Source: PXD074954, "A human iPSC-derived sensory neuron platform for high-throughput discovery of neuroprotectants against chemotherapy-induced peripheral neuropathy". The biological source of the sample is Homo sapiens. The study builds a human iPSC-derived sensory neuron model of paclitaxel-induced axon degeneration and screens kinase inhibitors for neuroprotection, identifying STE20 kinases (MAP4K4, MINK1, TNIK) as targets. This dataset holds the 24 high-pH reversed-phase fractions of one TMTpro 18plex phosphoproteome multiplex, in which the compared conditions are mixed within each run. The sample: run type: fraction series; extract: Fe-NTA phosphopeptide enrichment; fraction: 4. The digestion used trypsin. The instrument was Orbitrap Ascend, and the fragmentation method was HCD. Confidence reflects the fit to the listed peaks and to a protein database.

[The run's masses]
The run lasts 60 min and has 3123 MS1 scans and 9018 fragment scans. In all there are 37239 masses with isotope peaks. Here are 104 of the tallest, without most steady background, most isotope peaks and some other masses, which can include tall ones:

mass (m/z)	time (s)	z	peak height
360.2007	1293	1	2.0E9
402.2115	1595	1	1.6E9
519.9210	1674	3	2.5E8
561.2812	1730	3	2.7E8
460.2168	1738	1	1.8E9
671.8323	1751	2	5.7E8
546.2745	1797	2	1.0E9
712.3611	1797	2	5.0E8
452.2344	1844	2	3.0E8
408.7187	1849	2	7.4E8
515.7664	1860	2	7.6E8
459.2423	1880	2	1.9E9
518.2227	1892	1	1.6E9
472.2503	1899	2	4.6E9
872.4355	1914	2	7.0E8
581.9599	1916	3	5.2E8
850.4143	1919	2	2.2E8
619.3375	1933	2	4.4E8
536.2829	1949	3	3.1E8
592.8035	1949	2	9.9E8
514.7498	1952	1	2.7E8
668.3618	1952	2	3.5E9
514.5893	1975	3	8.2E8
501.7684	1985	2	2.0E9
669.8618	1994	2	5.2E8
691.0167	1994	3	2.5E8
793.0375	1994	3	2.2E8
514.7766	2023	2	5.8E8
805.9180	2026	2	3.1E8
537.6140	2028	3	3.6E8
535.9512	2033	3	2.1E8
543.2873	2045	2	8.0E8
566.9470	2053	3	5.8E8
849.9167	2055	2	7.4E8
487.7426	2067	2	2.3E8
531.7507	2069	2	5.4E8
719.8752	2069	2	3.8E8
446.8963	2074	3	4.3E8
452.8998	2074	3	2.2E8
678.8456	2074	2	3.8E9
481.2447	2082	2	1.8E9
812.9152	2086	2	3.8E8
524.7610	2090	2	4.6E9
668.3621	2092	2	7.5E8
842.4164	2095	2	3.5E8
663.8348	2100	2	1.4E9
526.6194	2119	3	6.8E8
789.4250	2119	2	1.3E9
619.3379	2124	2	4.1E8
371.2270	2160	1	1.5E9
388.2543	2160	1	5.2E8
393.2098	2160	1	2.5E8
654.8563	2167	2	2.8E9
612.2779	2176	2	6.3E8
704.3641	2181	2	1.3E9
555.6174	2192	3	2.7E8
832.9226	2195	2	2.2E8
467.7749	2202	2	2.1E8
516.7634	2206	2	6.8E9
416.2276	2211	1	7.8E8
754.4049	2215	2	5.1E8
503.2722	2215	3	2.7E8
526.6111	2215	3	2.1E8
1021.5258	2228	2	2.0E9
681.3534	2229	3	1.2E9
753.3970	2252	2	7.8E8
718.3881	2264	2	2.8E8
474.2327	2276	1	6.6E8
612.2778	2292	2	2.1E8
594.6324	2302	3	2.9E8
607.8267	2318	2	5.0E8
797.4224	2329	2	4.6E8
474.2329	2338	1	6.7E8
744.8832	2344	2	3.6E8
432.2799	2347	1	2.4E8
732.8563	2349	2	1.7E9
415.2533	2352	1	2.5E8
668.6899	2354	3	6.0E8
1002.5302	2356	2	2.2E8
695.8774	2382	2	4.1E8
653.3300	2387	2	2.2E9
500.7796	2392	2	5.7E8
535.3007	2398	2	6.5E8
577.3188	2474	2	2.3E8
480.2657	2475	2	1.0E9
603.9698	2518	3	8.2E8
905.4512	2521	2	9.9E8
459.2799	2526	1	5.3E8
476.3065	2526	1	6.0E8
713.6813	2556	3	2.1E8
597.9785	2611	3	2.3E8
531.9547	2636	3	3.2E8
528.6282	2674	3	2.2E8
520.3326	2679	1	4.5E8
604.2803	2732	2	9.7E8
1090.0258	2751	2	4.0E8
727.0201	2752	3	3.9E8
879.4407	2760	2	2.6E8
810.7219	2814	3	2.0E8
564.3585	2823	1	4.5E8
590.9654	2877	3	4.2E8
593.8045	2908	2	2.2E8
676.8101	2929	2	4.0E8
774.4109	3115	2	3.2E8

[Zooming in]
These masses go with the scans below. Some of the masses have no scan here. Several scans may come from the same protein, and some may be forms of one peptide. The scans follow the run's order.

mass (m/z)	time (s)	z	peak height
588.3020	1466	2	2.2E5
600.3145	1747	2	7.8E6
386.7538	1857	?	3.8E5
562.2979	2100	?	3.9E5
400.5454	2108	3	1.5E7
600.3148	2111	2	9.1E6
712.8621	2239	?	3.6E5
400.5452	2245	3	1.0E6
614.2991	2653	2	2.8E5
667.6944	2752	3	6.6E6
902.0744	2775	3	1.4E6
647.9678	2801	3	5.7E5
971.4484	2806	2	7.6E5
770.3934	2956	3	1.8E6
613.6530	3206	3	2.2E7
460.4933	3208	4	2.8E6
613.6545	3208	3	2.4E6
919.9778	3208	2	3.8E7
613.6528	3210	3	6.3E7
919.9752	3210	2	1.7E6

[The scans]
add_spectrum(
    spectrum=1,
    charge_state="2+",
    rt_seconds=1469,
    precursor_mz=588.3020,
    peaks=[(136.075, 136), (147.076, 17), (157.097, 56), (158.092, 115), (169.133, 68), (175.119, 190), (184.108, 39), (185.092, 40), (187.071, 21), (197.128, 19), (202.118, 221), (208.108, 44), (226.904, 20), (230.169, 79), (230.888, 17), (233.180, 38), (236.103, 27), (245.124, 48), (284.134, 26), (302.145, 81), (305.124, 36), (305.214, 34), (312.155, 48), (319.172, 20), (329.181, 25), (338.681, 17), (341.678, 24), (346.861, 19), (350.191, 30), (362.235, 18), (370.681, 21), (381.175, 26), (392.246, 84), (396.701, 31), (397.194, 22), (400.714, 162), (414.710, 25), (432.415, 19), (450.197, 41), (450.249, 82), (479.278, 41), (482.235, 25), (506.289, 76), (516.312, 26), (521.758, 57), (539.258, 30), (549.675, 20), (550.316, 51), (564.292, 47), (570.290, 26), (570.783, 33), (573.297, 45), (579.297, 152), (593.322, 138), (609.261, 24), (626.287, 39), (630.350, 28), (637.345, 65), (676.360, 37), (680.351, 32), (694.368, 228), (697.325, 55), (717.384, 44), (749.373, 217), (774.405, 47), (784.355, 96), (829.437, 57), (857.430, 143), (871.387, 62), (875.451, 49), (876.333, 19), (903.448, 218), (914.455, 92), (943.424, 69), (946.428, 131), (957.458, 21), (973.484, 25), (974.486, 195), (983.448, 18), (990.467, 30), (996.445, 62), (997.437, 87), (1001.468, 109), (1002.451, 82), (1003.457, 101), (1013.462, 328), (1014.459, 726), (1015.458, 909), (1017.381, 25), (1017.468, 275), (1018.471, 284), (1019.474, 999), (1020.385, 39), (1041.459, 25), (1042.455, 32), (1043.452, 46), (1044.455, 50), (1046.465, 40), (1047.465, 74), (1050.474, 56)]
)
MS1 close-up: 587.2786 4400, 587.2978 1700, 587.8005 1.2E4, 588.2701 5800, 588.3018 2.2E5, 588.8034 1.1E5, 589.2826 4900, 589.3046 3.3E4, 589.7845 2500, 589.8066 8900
Matches:
- (tmtpro)-SSASGYGSR	0.99
Protein: SAFB-like transcription modulator (SLTM, Q9NWH9)
What each peak is: 694.368: b5 | 175.119: y1 | 579.297: parent-H2O(2+) | 857.430: b6 | 136.075: imm(Y) | 158.092: y1-NH3 | 784.355: y8 | 914.455: b7 | 392.246: b1 | 302.145: y3-NH3 | 637.345: b4 | 829.437: a6 | 697.325: y7 | 550.316: b3 | 245.124: y2-NH3 | 479.278: b2 | 626.287: y6 | 676.360: b5-H2O | 305.214: tag ion | 539.258: y5 | 482.235: y4 | 609.261: y6-NH3 | 319.172: y3

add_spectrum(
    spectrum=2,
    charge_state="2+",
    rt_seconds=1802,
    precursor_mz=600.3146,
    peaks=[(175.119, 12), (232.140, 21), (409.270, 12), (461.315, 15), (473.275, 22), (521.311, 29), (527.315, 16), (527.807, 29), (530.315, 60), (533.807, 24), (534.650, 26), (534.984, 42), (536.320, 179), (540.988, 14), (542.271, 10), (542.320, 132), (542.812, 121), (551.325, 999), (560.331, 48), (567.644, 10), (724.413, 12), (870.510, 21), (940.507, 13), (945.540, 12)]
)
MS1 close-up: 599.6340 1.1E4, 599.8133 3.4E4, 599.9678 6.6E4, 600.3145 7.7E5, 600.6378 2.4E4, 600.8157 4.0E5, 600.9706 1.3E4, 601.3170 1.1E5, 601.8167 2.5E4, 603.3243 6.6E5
Matches:
- (tmtpro)-RVPGSS(ph)GR	0.50
- (tmtpro)-RVPGS(ph)SGR	0.50
The peaks do not settle the modification site.
Protein: Serine/threonine-protein kinase OSR1 (OXSR1, O95747)
What each peak is (top candidate): 551.325: parent-H3PO4(2+) | 870.510: b6-H3PO4 | 232.140: y2 | 461.315: b1 | 175.119: y1 | 542.271: y6-H3PO4

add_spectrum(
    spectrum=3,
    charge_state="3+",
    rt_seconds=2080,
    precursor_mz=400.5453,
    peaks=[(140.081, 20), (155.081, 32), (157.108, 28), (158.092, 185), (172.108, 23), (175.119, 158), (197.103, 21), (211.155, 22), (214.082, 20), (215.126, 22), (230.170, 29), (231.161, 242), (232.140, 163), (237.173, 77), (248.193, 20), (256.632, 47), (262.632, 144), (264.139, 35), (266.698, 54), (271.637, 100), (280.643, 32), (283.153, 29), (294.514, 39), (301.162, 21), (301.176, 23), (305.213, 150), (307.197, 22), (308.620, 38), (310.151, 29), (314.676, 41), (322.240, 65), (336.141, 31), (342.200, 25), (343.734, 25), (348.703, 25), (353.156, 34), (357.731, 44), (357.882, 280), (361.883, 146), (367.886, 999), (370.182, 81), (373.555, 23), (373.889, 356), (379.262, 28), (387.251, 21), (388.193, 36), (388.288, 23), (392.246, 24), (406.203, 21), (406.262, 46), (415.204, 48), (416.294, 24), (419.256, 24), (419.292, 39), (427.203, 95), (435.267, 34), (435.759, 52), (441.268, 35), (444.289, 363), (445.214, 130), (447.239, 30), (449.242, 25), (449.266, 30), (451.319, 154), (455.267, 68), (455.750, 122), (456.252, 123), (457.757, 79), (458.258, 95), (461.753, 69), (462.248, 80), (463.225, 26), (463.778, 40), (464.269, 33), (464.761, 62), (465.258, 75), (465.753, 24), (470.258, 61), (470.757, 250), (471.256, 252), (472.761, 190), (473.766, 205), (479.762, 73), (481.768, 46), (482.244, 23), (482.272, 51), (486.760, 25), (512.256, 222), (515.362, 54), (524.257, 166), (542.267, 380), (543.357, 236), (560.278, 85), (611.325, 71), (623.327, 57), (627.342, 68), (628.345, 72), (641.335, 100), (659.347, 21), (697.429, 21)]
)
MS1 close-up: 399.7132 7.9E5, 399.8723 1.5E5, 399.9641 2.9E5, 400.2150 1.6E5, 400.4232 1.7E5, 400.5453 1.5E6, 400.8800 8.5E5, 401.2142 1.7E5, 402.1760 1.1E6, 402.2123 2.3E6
Matches:
- (tmtpro)-RVPGSS(ph)GR	0.60
- (tmtpro)-RVPGS(ph)SGR	0.35
The peaks do not settle the modification site.
Protein: Serine/threonine-protein kinase OSR1 (OXSR1, O95747)
What each peak is (top candidate): 367.886: parent-H3PO4(3+) | 542.267: y6-H3PO4 | 231.161: b1(2+) | 543.357: b2-NH3 | 158.092: y1-NH3 | 232.140: y2 | 175.119: y1 | 305.213: tag ion | 445.214: y5-H3PO4 | 271.637: y6-H3PO4(2+) | 641.335: y7-H3PO4 | 435.759: b6-H3PO4(2+) | 357.731: b4(2+) | 388.193: y4-H3PO4 | 464.269: b7-H3PO4(2+) | 157.108: y1-H2O | 392.246: b5-H2O(2+) | 697.429: b4-NH3 | 301.162: y3-H3PO4

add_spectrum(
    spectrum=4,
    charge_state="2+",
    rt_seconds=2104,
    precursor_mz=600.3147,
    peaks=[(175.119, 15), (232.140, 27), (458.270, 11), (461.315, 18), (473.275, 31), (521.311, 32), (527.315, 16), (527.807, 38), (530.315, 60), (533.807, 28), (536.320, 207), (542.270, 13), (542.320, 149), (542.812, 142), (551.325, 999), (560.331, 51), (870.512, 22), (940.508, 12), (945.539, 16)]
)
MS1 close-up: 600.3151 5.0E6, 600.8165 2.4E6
Matches:
- (tmtpro)-RVPGSS(ph)GR	0.50
- (tmtpro)-RVPGS(ph)SGR	0.45
The peaks do not settle the modification site.
Protein: Serine/threonine-protein kinase OSR1 (OXSR1, O95747)
What each peak is (top candidate): 551.325: parent-H3PO4(2+) | 232.140: y2 | 870.512: b6-H3PO4 | 461.315: b1 | 175.119: y1 | 542.270: y6-H3PO4

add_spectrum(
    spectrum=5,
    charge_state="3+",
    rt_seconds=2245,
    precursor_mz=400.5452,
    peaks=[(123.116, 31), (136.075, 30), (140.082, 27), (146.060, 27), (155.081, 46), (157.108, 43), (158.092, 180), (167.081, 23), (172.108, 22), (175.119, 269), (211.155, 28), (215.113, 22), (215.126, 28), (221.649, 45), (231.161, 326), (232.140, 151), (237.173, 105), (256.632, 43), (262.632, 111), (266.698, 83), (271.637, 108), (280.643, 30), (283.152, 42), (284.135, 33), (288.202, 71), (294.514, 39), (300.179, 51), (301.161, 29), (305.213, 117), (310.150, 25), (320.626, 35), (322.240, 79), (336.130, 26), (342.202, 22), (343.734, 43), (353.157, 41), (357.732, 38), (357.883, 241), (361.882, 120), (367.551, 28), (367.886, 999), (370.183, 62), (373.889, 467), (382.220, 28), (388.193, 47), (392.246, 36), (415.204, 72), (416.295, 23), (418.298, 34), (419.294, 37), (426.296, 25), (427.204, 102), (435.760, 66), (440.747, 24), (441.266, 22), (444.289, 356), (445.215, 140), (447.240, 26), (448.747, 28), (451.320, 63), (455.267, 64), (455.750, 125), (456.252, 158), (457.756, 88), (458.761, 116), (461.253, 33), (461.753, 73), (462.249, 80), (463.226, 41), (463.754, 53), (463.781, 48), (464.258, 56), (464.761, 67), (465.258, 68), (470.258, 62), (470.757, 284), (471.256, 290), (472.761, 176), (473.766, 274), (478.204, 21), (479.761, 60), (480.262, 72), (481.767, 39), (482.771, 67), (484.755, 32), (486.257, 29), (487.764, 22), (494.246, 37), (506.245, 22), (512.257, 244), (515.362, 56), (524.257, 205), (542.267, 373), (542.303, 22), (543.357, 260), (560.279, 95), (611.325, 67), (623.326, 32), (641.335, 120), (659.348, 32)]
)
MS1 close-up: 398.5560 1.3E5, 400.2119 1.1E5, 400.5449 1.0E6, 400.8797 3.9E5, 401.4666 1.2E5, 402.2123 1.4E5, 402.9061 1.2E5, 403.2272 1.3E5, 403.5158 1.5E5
Matches:
- (tmtpro)-RVPGSS(ph)GR	0.75
- (tmtpro)-RVPGS(ph)SGR	0.25
The peaks do not settle the modification site.
Protein: Serine/threonine-protein kinase OSR1 (OXSR1, O95747)
What each peak is (top candidate): 367.886: parent-H3PO4(3+) | 542.267: y6-H3PO4 | 231.161: b1(2+) | 175.119: y1 | 543.357: b2-NH3 | 158.092: y1-NH3 | 232.140: y2 | 445.215: y5-H3PO4 | 641.335: y7-H3PO4 | 305.213: tag ion | 271.637: y6-H3PO4(2+) | 435.760: b6-H3PO4(2+) | 388.193: y4-H3PO4 | 157.108: y1-H2O | 357.732: b4(2+) | 392.246: b5-H2O(2+) | 320.626: y6(2+) | 301.161: y3-H3PO4 | 215.113: y2-NH3

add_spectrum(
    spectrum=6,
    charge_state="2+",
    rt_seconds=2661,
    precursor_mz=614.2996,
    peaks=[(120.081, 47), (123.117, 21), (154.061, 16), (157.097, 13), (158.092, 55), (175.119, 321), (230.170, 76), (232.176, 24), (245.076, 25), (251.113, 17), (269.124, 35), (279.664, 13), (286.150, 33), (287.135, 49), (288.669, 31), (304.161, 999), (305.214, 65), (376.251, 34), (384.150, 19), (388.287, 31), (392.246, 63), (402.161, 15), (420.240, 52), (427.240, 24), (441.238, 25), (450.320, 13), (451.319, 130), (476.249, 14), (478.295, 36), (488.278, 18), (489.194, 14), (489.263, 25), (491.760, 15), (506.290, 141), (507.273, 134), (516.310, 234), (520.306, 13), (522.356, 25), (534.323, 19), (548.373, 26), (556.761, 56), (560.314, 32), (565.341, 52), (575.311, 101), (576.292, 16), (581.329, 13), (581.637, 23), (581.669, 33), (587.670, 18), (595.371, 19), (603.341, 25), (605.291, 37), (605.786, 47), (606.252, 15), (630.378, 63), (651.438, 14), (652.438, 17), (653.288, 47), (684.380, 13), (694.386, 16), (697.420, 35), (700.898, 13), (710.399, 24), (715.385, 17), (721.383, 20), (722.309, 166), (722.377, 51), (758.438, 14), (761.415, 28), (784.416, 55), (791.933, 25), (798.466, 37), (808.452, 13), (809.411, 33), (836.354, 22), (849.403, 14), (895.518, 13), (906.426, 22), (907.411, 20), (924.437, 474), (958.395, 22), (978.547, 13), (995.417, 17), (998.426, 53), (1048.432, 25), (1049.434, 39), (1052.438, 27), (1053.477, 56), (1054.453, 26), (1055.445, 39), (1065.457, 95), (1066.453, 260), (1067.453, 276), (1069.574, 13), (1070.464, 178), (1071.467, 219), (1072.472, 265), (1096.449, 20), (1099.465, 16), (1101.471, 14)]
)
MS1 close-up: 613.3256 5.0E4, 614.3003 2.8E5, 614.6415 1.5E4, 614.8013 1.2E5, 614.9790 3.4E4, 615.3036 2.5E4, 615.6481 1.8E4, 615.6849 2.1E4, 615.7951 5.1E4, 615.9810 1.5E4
Matches:
- (tmtpro)-SNS(-h2o)FSDER	0.90
Protein: Neuroblast differentiation-associated protein AHNAK (AHNAK, Q09666)
What each peak is: 304.161: y2 | 924.437: b6 | 175.119: y1 | 722.309: y6 | 506.290: b2 | 575.311: b3 | 305.214: tag ion | 392.246: b1 | 1053.477: b7 | 158.092: y1-NH3 | 722.377: b4 | 287.135: y2-NH3 | 120.081: imm(F) | 653.288: y5 | 605.786: parent-NH3(2+) | 605.291: parent-H2O(2+) | 478.295: a2 | 286.150: y2-H2O | 809.411: b5 | 245.076: internal DE | 489.263: b2-NH3 | 906.426: b6-H2O | 836.354: y7 | 907.411: b6-NH3 | 488.278: b2-H2O | 694.386: a4 | 402.161: y3-NH3 | 489.194: y4-NH3

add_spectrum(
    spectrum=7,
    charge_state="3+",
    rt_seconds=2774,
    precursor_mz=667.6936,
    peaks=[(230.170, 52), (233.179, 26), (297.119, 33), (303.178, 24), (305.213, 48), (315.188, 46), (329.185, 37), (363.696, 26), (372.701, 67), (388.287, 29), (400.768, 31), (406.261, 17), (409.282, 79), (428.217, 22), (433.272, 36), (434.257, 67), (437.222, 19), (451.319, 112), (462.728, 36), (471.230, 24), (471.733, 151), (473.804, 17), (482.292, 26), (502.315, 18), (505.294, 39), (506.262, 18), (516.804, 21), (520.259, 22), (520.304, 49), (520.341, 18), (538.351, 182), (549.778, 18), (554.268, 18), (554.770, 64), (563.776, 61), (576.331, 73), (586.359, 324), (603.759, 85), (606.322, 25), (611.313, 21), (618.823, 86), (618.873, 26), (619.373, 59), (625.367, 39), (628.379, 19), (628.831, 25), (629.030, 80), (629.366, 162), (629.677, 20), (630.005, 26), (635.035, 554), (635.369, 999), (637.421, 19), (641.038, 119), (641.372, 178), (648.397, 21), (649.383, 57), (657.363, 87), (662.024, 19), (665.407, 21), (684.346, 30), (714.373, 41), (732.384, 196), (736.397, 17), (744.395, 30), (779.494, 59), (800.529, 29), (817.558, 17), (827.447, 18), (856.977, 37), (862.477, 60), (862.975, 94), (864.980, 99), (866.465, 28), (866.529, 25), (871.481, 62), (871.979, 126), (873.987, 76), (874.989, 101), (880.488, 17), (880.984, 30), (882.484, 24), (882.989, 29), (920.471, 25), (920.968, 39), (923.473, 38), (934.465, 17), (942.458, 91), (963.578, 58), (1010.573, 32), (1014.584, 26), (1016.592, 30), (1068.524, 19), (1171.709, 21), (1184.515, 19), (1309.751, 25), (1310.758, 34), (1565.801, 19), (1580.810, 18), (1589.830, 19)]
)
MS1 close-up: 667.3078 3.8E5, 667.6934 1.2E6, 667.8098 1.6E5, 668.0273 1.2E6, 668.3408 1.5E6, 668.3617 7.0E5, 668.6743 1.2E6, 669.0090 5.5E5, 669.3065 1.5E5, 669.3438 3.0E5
Matches:
- (tmtpro)-EAASS(ph)PAGEPLRK(tmtpro)	0.80
- (tmtpro)-EAAS(ph)SPAGEPLRK(tmtpro)	0.15
The peaks do not settle the modification site.
Protein: NAD-dependent protein deacetylase sirtuin-1 (SIRT1, Q96EB6)
What each peak is (top candidate): 635.369: parent-H3PO4(3+) iso1 | 635.035: parent-H3PO4(3+) | 586.359: y8(2+) | 732.384: b5-H3PO4 | 451.319: y1 | 409.282: y4(2+) | 576.331: b3 | 434.257: b1 | 305.213: tag ion | 505.294: b2 | 400.768: y4-NH3(2+) | 800.529: y4-NH3 | 1171.709: y8 | 662.024: parent-NH3(3+) | 1184.515: b9 | 502.315: y6(2+) | 817.558: y4 | 406.261: a1 | 473.804: y5(2+)

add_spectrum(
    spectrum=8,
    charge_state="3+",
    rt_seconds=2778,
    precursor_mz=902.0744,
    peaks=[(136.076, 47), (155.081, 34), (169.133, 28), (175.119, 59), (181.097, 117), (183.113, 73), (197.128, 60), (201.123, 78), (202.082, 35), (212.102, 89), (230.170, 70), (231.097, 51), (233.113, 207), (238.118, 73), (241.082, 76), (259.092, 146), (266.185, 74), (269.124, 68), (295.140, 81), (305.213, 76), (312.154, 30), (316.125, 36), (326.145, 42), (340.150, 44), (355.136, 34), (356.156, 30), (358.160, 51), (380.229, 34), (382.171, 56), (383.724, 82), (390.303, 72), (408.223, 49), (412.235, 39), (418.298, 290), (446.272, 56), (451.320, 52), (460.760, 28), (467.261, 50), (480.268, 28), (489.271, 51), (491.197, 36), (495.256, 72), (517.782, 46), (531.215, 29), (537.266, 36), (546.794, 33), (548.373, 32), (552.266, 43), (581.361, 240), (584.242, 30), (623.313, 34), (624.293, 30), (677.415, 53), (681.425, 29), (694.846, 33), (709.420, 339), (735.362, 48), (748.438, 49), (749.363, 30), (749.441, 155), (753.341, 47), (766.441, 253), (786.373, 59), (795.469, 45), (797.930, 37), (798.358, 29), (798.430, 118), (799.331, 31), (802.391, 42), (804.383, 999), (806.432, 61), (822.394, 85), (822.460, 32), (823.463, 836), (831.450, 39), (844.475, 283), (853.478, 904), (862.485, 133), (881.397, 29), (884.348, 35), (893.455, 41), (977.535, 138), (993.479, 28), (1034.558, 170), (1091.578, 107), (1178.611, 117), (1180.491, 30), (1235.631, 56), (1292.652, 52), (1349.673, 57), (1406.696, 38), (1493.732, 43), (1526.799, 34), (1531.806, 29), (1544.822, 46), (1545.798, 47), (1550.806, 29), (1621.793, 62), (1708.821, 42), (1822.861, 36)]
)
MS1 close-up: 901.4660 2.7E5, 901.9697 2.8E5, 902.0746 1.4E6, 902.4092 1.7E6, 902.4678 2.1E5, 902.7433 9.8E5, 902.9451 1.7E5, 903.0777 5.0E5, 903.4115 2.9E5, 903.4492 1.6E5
Matches:
- (tmtpro)-LYQGGPGGGSGGGGSGASGGPT(ph)IEEVD	0.60
- (tmtpro)-LYQGGPGGGSGGGGSGAS(ph)GGPTIEEVD	0.35
The peaks do not settle the modification site.
Protein: Heat shock-related 70 kDa protein 2 (HSPA2, P54652)
What each peak is (top candidate): 823.463: b5 | 709.420: b3 | 418.298: b1 | 766.441: b4 | 581.361: b2 | 233.113: y2 | 1034.558: b8 | 977.535: b7 | 1178.611: b10 | 1091.578: b9 | 212.102: internal GGP | 305.213: tag ion | 390.303: a1 | 269.124: internal GGPG | 1621.793: b17 | 806.432: b5-NH3 | 1349.673: b13 | 1235.631: b11 | 1292.652: b12 | 358.160: internal EEV | 136.076: imm(Y) | 795.469: a5 | 340.150: internal EEV-H2O | 1493.732: b15 | 1708.821: b18 | 1406.696: b14 | 491.197: y4 | 1822.861: b20 | 202.082: internal GGS | 356.156: internal PGGGS | 681.425: a3

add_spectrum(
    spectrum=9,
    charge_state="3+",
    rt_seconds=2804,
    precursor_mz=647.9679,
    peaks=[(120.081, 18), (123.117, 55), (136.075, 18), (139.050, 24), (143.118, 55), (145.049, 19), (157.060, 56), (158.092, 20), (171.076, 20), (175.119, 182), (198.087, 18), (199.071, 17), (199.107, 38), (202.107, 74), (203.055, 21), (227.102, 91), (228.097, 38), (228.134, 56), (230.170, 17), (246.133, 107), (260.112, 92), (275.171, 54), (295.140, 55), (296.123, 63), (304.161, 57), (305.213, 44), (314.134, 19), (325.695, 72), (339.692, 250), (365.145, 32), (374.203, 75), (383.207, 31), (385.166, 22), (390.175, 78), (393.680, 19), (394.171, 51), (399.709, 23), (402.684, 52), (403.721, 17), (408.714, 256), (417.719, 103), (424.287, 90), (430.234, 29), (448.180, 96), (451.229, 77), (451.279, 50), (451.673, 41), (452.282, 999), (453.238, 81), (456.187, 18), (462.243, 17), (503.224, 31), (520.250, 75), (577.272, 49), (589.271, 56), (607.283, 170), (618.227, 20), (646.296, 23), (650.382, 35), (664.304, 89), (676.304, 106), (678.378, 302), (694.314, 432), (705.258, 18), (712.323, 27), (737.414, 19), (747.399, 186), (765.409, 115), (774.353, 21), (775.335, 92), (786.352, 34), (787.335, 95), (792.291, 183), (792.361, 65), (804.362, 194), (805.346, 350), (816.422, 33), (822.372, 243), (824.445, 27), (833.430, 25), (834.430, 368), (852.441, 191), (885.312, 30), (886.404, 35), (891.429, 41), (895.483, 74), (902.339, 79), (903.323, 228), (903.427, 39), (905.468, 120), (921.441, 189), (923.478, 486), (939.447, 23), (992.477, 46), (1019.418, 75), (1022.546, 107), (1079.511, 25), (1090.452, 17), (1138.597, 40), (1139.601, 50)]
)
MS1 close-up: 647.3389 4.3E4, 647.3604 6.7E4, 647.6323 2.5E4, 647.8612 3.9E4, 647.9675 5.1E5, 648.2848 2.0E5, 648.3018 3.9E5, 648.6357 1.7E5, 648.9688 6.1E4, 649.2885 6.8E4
Matches:
- (tmtpro)-FPESSAVQSSS(ph)FER	0.98
Protein: SAFB-like transcription modulator (SLTM, Q9NWH9)
What each peak is: 452.282: b1 | 923.478: b6 | 694.314: y6-H3PO4 | 834.430: b5-H2O | 678.378: b3 | 822.372: y7-H3PO4 | 903.323: y7-NH3 | 852.441: b5 | 921.441: y8-H3PO4 | 747.399: b4-H2O | 792.291: y6 | 175.119: y1 | 607.283: y5-H3PO4 | 905.468: b6-H2O | 765.409: b4 | 1022.546: b7 | 227.102: internal PE | 424.287: a1 | 902.339: y7-H2O | 451.229: y3 | 520.250: y4-H3PO4 | 1019.418: y8 | 895.483: a6 | 296.123: internal PES-H2O | 304.161: y2 | 228.134: internal VQ | 992.477: y9-H3PO4 | 305.213: tag ion | 451.673: y7-H2O(2+) | 199.107: internal PE-CO | 650.382: a3 | 824.445: a5 | 1079.511: y10-H3PO4 | 618.227: y4 | 158.092: y1-NH3 | 737.414: a4 | 314.134: internal PES | 120.081: imm(F) | 705.258: y5 | 1090.452: y9

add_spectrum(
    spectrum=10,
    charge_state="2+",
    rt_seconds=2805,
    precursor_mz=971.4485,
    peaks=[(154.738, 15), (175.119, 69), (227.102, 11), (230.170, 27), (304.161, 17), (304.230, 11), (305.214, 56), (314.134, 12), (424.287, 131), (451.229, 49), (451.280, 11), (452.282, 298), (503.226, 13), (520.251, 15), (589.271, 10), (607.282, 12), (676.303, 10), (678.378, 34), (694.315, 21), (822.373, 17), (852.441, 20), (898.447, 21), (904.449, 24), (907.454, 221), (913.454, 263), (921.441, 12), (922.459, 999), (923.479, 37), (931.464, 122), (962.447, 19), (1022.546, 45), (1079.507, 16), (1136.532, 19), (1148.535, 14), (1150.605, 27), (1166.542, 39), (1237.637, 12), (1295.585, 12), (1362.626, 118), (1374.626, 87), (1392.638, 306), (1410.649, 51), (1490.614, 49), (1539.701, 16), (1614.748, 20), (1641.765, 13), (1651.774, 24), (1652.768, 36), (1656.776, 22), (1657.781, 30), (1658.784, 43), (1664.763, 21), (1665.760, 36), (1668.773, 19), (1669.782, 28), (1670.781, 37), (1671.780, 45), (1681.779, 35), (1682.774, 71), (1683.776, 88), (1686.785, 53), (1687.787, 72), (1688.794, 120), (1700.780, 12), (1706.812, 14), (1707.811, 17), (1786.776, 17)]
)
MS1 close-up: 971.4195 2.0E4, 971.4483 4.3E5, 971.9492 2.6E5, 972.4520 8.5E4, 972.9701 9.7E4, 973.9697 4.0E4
The same neutral mass as scan 9, at another charge and at about the same time. Shared peaks include that scan's b1, b3, b5, b6, b7, y1, y2 and y3.
Matches:
- (tmtpro)-FPESSAVQSSS(ph)FER	0.85
- (tmtpro)-FPESSAVQSS(ph)SFER	0.10
The peaks do not settle the modification site.
Protein: SAFB-like transcription modulator (SLTM, Q9NWH9)
What each peak is (top candidate): 922.459: parent-H3PO4(2+) | 1392.638: y13-H3PO4 | 452.282: b1 | 424.287: a1 | 175.119: y1 | 305.214: tag ion | 451.229: y3 | 1490.614: y13 | 1022.546: b7 | 1166.542: y11-H3PO4 | 923.479: b6 | 678.378: b3 | 1150.605: b8 | 694.315: y6-H3PO4 | 852.441: b5 | 962.447: parent-H2O(2+) | 304.161: y2 | 822.373: y7-H3PO4 | 1079.507: y10-H3PO4 | 520.251: y4-H3PO4 | 1237.637: b9 | 314.134: internal PES | 921.441: y8-H3PO4 | 607.282: y5-H3PO4 | 1295.585: y12-H3PO4 | 227.102: internal PE

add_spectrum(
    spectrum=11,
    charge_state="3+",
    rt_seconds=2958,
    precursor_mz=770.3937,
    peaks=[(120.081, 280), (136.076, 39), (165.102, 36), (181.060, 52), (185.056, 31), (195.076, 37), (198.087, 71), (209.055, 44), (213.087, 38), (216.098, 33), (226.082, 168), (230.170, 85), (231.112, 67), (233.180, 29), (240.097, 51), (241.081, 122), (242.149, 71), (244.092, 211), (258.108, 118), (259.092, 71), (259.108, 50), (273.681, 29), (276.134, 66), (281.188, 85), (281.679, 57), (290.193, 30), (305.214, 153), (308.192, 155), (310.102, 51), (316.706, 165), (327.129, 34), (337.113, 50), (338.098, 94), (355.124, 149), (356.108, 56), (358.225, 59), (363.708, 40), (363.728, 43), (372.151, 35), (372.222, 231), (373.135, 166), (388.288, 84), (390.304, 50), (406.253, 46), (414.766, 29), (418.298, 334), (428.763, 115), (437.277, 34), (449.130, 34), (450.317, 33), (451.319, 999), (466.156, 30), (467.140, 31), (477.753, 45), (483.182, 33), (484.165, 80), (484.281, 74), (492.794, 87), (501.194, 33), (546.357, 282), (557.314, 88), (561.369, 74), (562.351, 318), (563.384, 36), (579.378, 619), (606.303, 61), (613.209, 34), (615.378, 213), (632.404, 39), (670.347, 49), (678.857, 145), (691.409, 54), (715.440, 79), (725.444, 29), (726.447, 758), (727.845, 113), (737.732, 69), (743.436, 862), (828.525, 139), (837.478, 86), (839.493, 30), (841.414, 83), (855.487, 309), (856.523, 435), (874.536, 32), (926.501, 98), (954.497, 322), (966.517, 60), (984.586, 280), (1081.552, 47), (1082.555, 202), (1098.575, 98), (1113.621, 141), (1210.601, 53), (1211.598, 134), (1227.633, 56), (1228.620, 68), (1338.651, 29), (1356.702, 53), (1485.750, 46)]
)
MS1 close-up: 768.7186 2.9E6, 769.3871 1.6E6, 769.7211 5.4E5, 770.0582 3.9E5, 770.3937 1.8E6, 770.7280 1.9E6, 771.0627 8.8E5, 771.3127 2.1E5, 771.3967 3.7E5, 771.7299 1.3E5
Matches:
- (tmtpro)-LQS(ph)QLQENEEFQK(tmtpro)	0.99
Protein: Microtubule-actin cross-linking factor 1, isoforms 1/2/3/4/5 (MACF1, Q9UPN3)
What each peak is: 451.319: y1 | 743.436: b4-H3PO4 | 726.447: y3 | 579.378: y2 | 856.523: b5-H3PO4 | 418.298: b1 | 954.497: b5 | 562.351: y2-NH3 | 855.487: y4 | 546.357: b2 | 984.586: b6-H3PO4 | 120.081: imm(F) | 615.378: b3-H3PO4 | 244.092: internal EN | 1082.555: b6 | 226.082: internal EN-H2O | 373.135: internal ENE | 305.214: tag ion | 355.124: internal ENE-H2O | 1113.621: b7-H3PO4 | 1211.598: b7 | 241.081: internal EE-H2O | 258.108: internal QE | 1098.575: y6 | 926.501: a5 | 837.478: y4-H2O | 841.414: b4 | 561.369: y2-H2O | 259.092: internal EE | 242.149: internal QL | 737.732: parent-H3PO4(3+) | 276.134: internal FQ | 966.517: y5-H2O | 281.679: y2-NH3(2+) | 1210.601: y7-NH3 | 1356.702: b9-H3PO4 | 240.097: internal QE-H2O | 390.304: a1 | 1081.552: y6-NH3 | 1485.750: b10-H3PO4 | 363.728: y3(2+) | 372.151: internal QEN | 216.098: internal EN-CO | 501.194: internal QENE | 290.193: y2(2+) | 1338.651: y8-NH3

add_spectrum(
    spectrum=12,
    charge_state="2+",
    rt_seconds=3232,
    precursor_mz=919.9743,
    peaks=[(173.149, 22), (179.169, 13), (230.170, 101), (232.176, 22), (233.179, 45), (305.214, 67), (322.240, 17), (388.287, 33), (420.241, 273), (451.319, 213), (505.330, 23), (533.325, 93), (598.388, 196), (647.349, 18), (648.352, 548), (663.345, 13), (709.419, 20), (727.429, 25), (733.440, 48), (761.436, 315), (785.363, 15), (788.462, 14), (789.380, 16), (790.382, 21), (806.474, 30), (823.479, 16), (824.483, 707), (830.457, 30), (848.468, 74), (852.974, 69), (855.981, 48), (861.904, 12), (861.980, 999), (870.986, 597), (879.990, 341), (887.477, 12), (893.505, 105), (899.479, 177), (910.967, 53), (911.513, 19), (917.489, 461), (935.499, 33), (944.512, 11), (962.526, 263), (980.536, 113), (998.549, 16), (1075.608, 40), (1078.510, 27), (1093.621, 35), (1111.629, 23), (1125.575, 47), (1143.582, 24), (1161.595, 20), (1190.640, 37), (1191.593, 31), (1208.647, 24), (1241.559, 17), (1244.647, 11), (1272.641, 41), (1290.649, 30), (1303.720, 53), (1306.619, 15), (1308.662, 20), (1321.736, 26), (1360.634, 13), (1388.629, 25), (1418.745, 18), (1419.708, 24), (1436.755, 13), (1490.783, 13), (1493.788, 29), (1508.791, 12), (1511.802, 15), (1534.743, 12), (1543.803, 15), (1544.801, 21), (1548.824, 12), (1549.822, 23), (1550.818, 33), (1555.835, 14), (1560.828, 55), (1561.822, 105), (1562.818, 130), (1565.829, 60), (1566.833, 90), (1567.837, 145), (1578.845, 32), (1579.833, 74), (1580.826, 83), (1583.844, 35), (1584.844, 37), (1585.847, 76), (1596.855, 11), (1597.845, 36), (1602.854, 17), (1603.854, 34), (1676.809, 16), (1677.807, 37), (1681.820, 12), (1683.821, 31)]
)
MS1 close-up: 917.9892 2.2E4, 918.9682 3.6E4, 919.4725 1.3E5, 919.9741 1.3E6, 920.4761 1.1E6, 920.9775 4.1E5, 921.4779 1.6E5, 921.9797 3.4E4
Matches:
- (tmtpro)-DIDISS(ph)PEFK(tmtpro)	0.98
Protein: Neuroblast differentiation-associated protein AHNAK (AHNAK, Q09666)
What each peak is: 824.483: y4 | 870.986: parent-H3PO4(2+) | 648.352: b3 | 917.489: b6-H3PO4 | 761.436: b4 | 420.241: b1 | 451.319: y1 | 598.388: y2 | 980.536: y6-H3PO4 | 893.505: y5-H3PO4 | 533.325: b2 | 848.468: b5 | 305.214: tag ion | 910.967: parent-H2O(2+) | 733.440: a4 | 1093.621: y7-H3PO4 | 1191.593: y7 | 830.457: b5-H2O | 806.474: y4-H2O | 1290.649: b9-H3PO4 | 1078.510: y6 | 1321.736: y9-H3PO4 | 1388.629: b9 | 727.429: y3 | 1208.647: y8-H3PO4 | 1419.708: y9 | 1143.582: b8-H3PO4 | 505.330: a2 | 709.419: y3-H2O | 1241.559: b8 | 1306.619: y8 | 1360.634: a9

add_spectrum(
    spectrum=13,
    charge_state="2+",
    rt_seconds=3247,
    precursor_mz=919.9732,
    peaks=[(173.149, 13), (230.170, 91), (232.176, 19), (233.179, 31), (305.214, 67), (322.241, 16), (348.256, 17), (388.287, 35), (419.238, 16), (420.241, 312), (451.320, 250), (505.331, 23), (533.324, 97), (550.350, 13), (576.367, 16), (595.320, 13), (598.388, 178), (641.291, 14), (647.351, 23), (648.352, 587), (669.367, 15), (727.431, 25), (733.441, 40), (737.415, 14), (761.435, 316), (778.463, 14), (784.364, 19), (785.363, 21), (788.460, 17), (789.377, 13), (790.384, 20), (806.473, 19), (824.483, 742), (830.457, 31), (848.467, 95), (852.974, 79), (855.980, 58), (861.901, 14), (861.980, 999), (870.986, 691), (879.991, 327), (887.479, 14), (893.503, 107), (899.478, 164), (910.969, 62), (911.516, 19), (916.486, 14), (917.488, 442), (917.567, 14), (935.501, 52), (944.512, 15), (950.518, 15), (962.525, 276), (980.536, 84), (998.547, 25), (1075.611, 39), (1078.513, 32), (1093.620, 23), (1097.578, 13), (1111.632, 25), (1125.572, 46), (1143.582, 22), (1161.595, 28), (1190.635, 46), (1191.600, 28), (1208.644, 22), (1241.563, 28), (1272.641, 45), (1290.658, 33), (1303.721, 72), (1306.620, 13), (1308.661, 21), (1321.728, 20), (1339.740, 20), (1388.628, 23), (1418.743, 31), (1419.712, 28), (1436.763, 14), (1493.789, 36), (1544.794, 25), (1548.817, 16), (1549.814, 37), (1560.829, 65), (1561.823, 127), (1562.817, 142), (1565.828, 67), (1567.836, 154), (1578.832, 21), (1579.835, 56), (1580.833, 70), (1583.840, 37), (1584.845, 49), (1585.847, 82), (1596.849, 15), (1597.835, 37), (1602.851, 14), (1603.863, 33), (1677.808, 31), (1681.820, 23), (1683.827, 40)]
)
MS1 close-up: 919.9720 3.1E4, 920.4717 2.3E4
Same precursor as scan 12 and at about the same time. The peaks in common include that scan's y1, y2, y3, y4, y6, y7, y8 and y9.
Matches:
- (tmtpro)-DIDISS(ph)PEFK(tmtpro)	0.98
Protein: Neuroblast differentiation-associated protein AHNAK (AHNAK, Q09666)
What each peak is: 824.483: y4 | 870.986: parent-H3PO4(2+) | 648.352: b3 | 917.488: b6-H3PO4 | 761.435: b4 | 420.241: b1 | 451.320: y1 | 598.388: y2 | 893.503: y5-H3PO4 | 533.324: b2 | 848.467: b5 | 980.536: y6-H3PO4 | 305.214: tag ion | 910.969: parent-H2O(2+) | 733.441: a4 | 1290.658: b9-H3PO4 | 1078.513: y6 | 830.457: b5-H2O | 1241.563: b8 | 1191.600: y7 | 1419.712: y9 | 727.431: y3 | 1388.628: b9 | 1093.620: y7-H3PO4 | 505.331: a2 | 1143.582: b8-H3PO4 | 1208.644: y8-H3PO4 | 1321.728: y9-H3PO4 | 806.473: y4-H2O | 1306.620: y8

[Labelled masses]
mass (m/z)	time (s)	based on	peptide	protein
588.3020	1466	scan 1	(tmtpro)-SSASGYGSR	SLTM
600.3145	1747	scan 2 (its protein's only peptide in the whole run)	(tmtpro)-RVPGSS(ph)GR (site uncertain)	OXSR1 (rests on one peptide)
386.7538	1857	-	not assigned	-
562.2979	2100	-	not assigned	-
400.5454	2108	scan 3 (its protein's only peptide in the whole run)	(tmtpro)-RVPGSS(ph)GR (site uncertain)	OXSR1 (rests on one peptide)
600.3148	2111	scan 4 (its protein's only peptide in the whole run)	(tmtpro)-RVPGSS(ph)GR (site uncertain)	OXSR1 (rests on one peptide)
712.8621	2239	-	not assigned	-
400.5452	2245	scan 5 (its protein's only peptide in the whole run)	(tmtpro)-RVPGSS(ph)GR (site uncertain)	OXSR1 (rests on one peptide)
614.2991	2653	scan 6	(tmtpro)-SNS(-h2o)FSDER	AHNAK
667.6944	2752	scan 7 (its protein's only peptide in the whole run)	(tmtpro)-EAASS(ph)PAGEPLRK(tmtpro) (site uncertain)	SIRT1 (rests on one peptide)
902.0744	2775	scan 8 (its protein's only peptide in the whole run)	(tmtpro)-LYQGGPGGGSGGGGSGASGGPT(ph)IEEVD (site uncertain)	HSPA2 (rests on one peptide)
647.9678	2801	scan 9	(tmtpro)-FPESSAVQSSS(ph)FER	SLTM
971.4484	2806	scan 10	(tmtpro)-FPESSAVQSSS(ph)FER (site uncertain)	SLTM
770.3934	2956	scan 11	(tmtpro)-LQS(ph)QLQENEEFQK(tmtpro)	MACF1
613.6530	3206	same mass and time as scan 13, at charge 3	(tmtpro)-DIDISS(ph)PEFK(tmtpro)	AHNAK
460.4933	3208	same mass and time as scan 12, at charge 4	(tmtpro)-DIDISS(ph)PEFK(tmtpro)	AHNAK
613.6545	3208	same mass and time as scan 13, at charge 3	(tmtpro)-DIDISS(ph)PEFK(tmtpro)	AHNAK
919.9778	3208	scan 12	(tmtpro)-DIDISS(ph)PEFK(tmtpro)	AHNAK
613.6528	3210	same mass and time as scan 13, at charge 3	(tmtpro)-DIDISS(ph)PEFK(tmtpro)	AHNAK
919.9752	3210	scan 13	(tmtpro)-DIDISS(ph)PEFK(tmtpro)	AHNAK

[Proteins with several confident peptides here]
- Scans 1, 9 and 10: 2 peptides of SAFB-like transcription modulator (SLTM, Q9NWH9). These scans cover residues 779-792 and 922-930 of its 1034 residues.
- Scans 6, 12 and 13: 2 peptides of Neuroblast differentiation-associated protein AHNAK (AHNAK, Q09666). These scans cover residues 172-181 and 5780-5787 of its 5890 residues.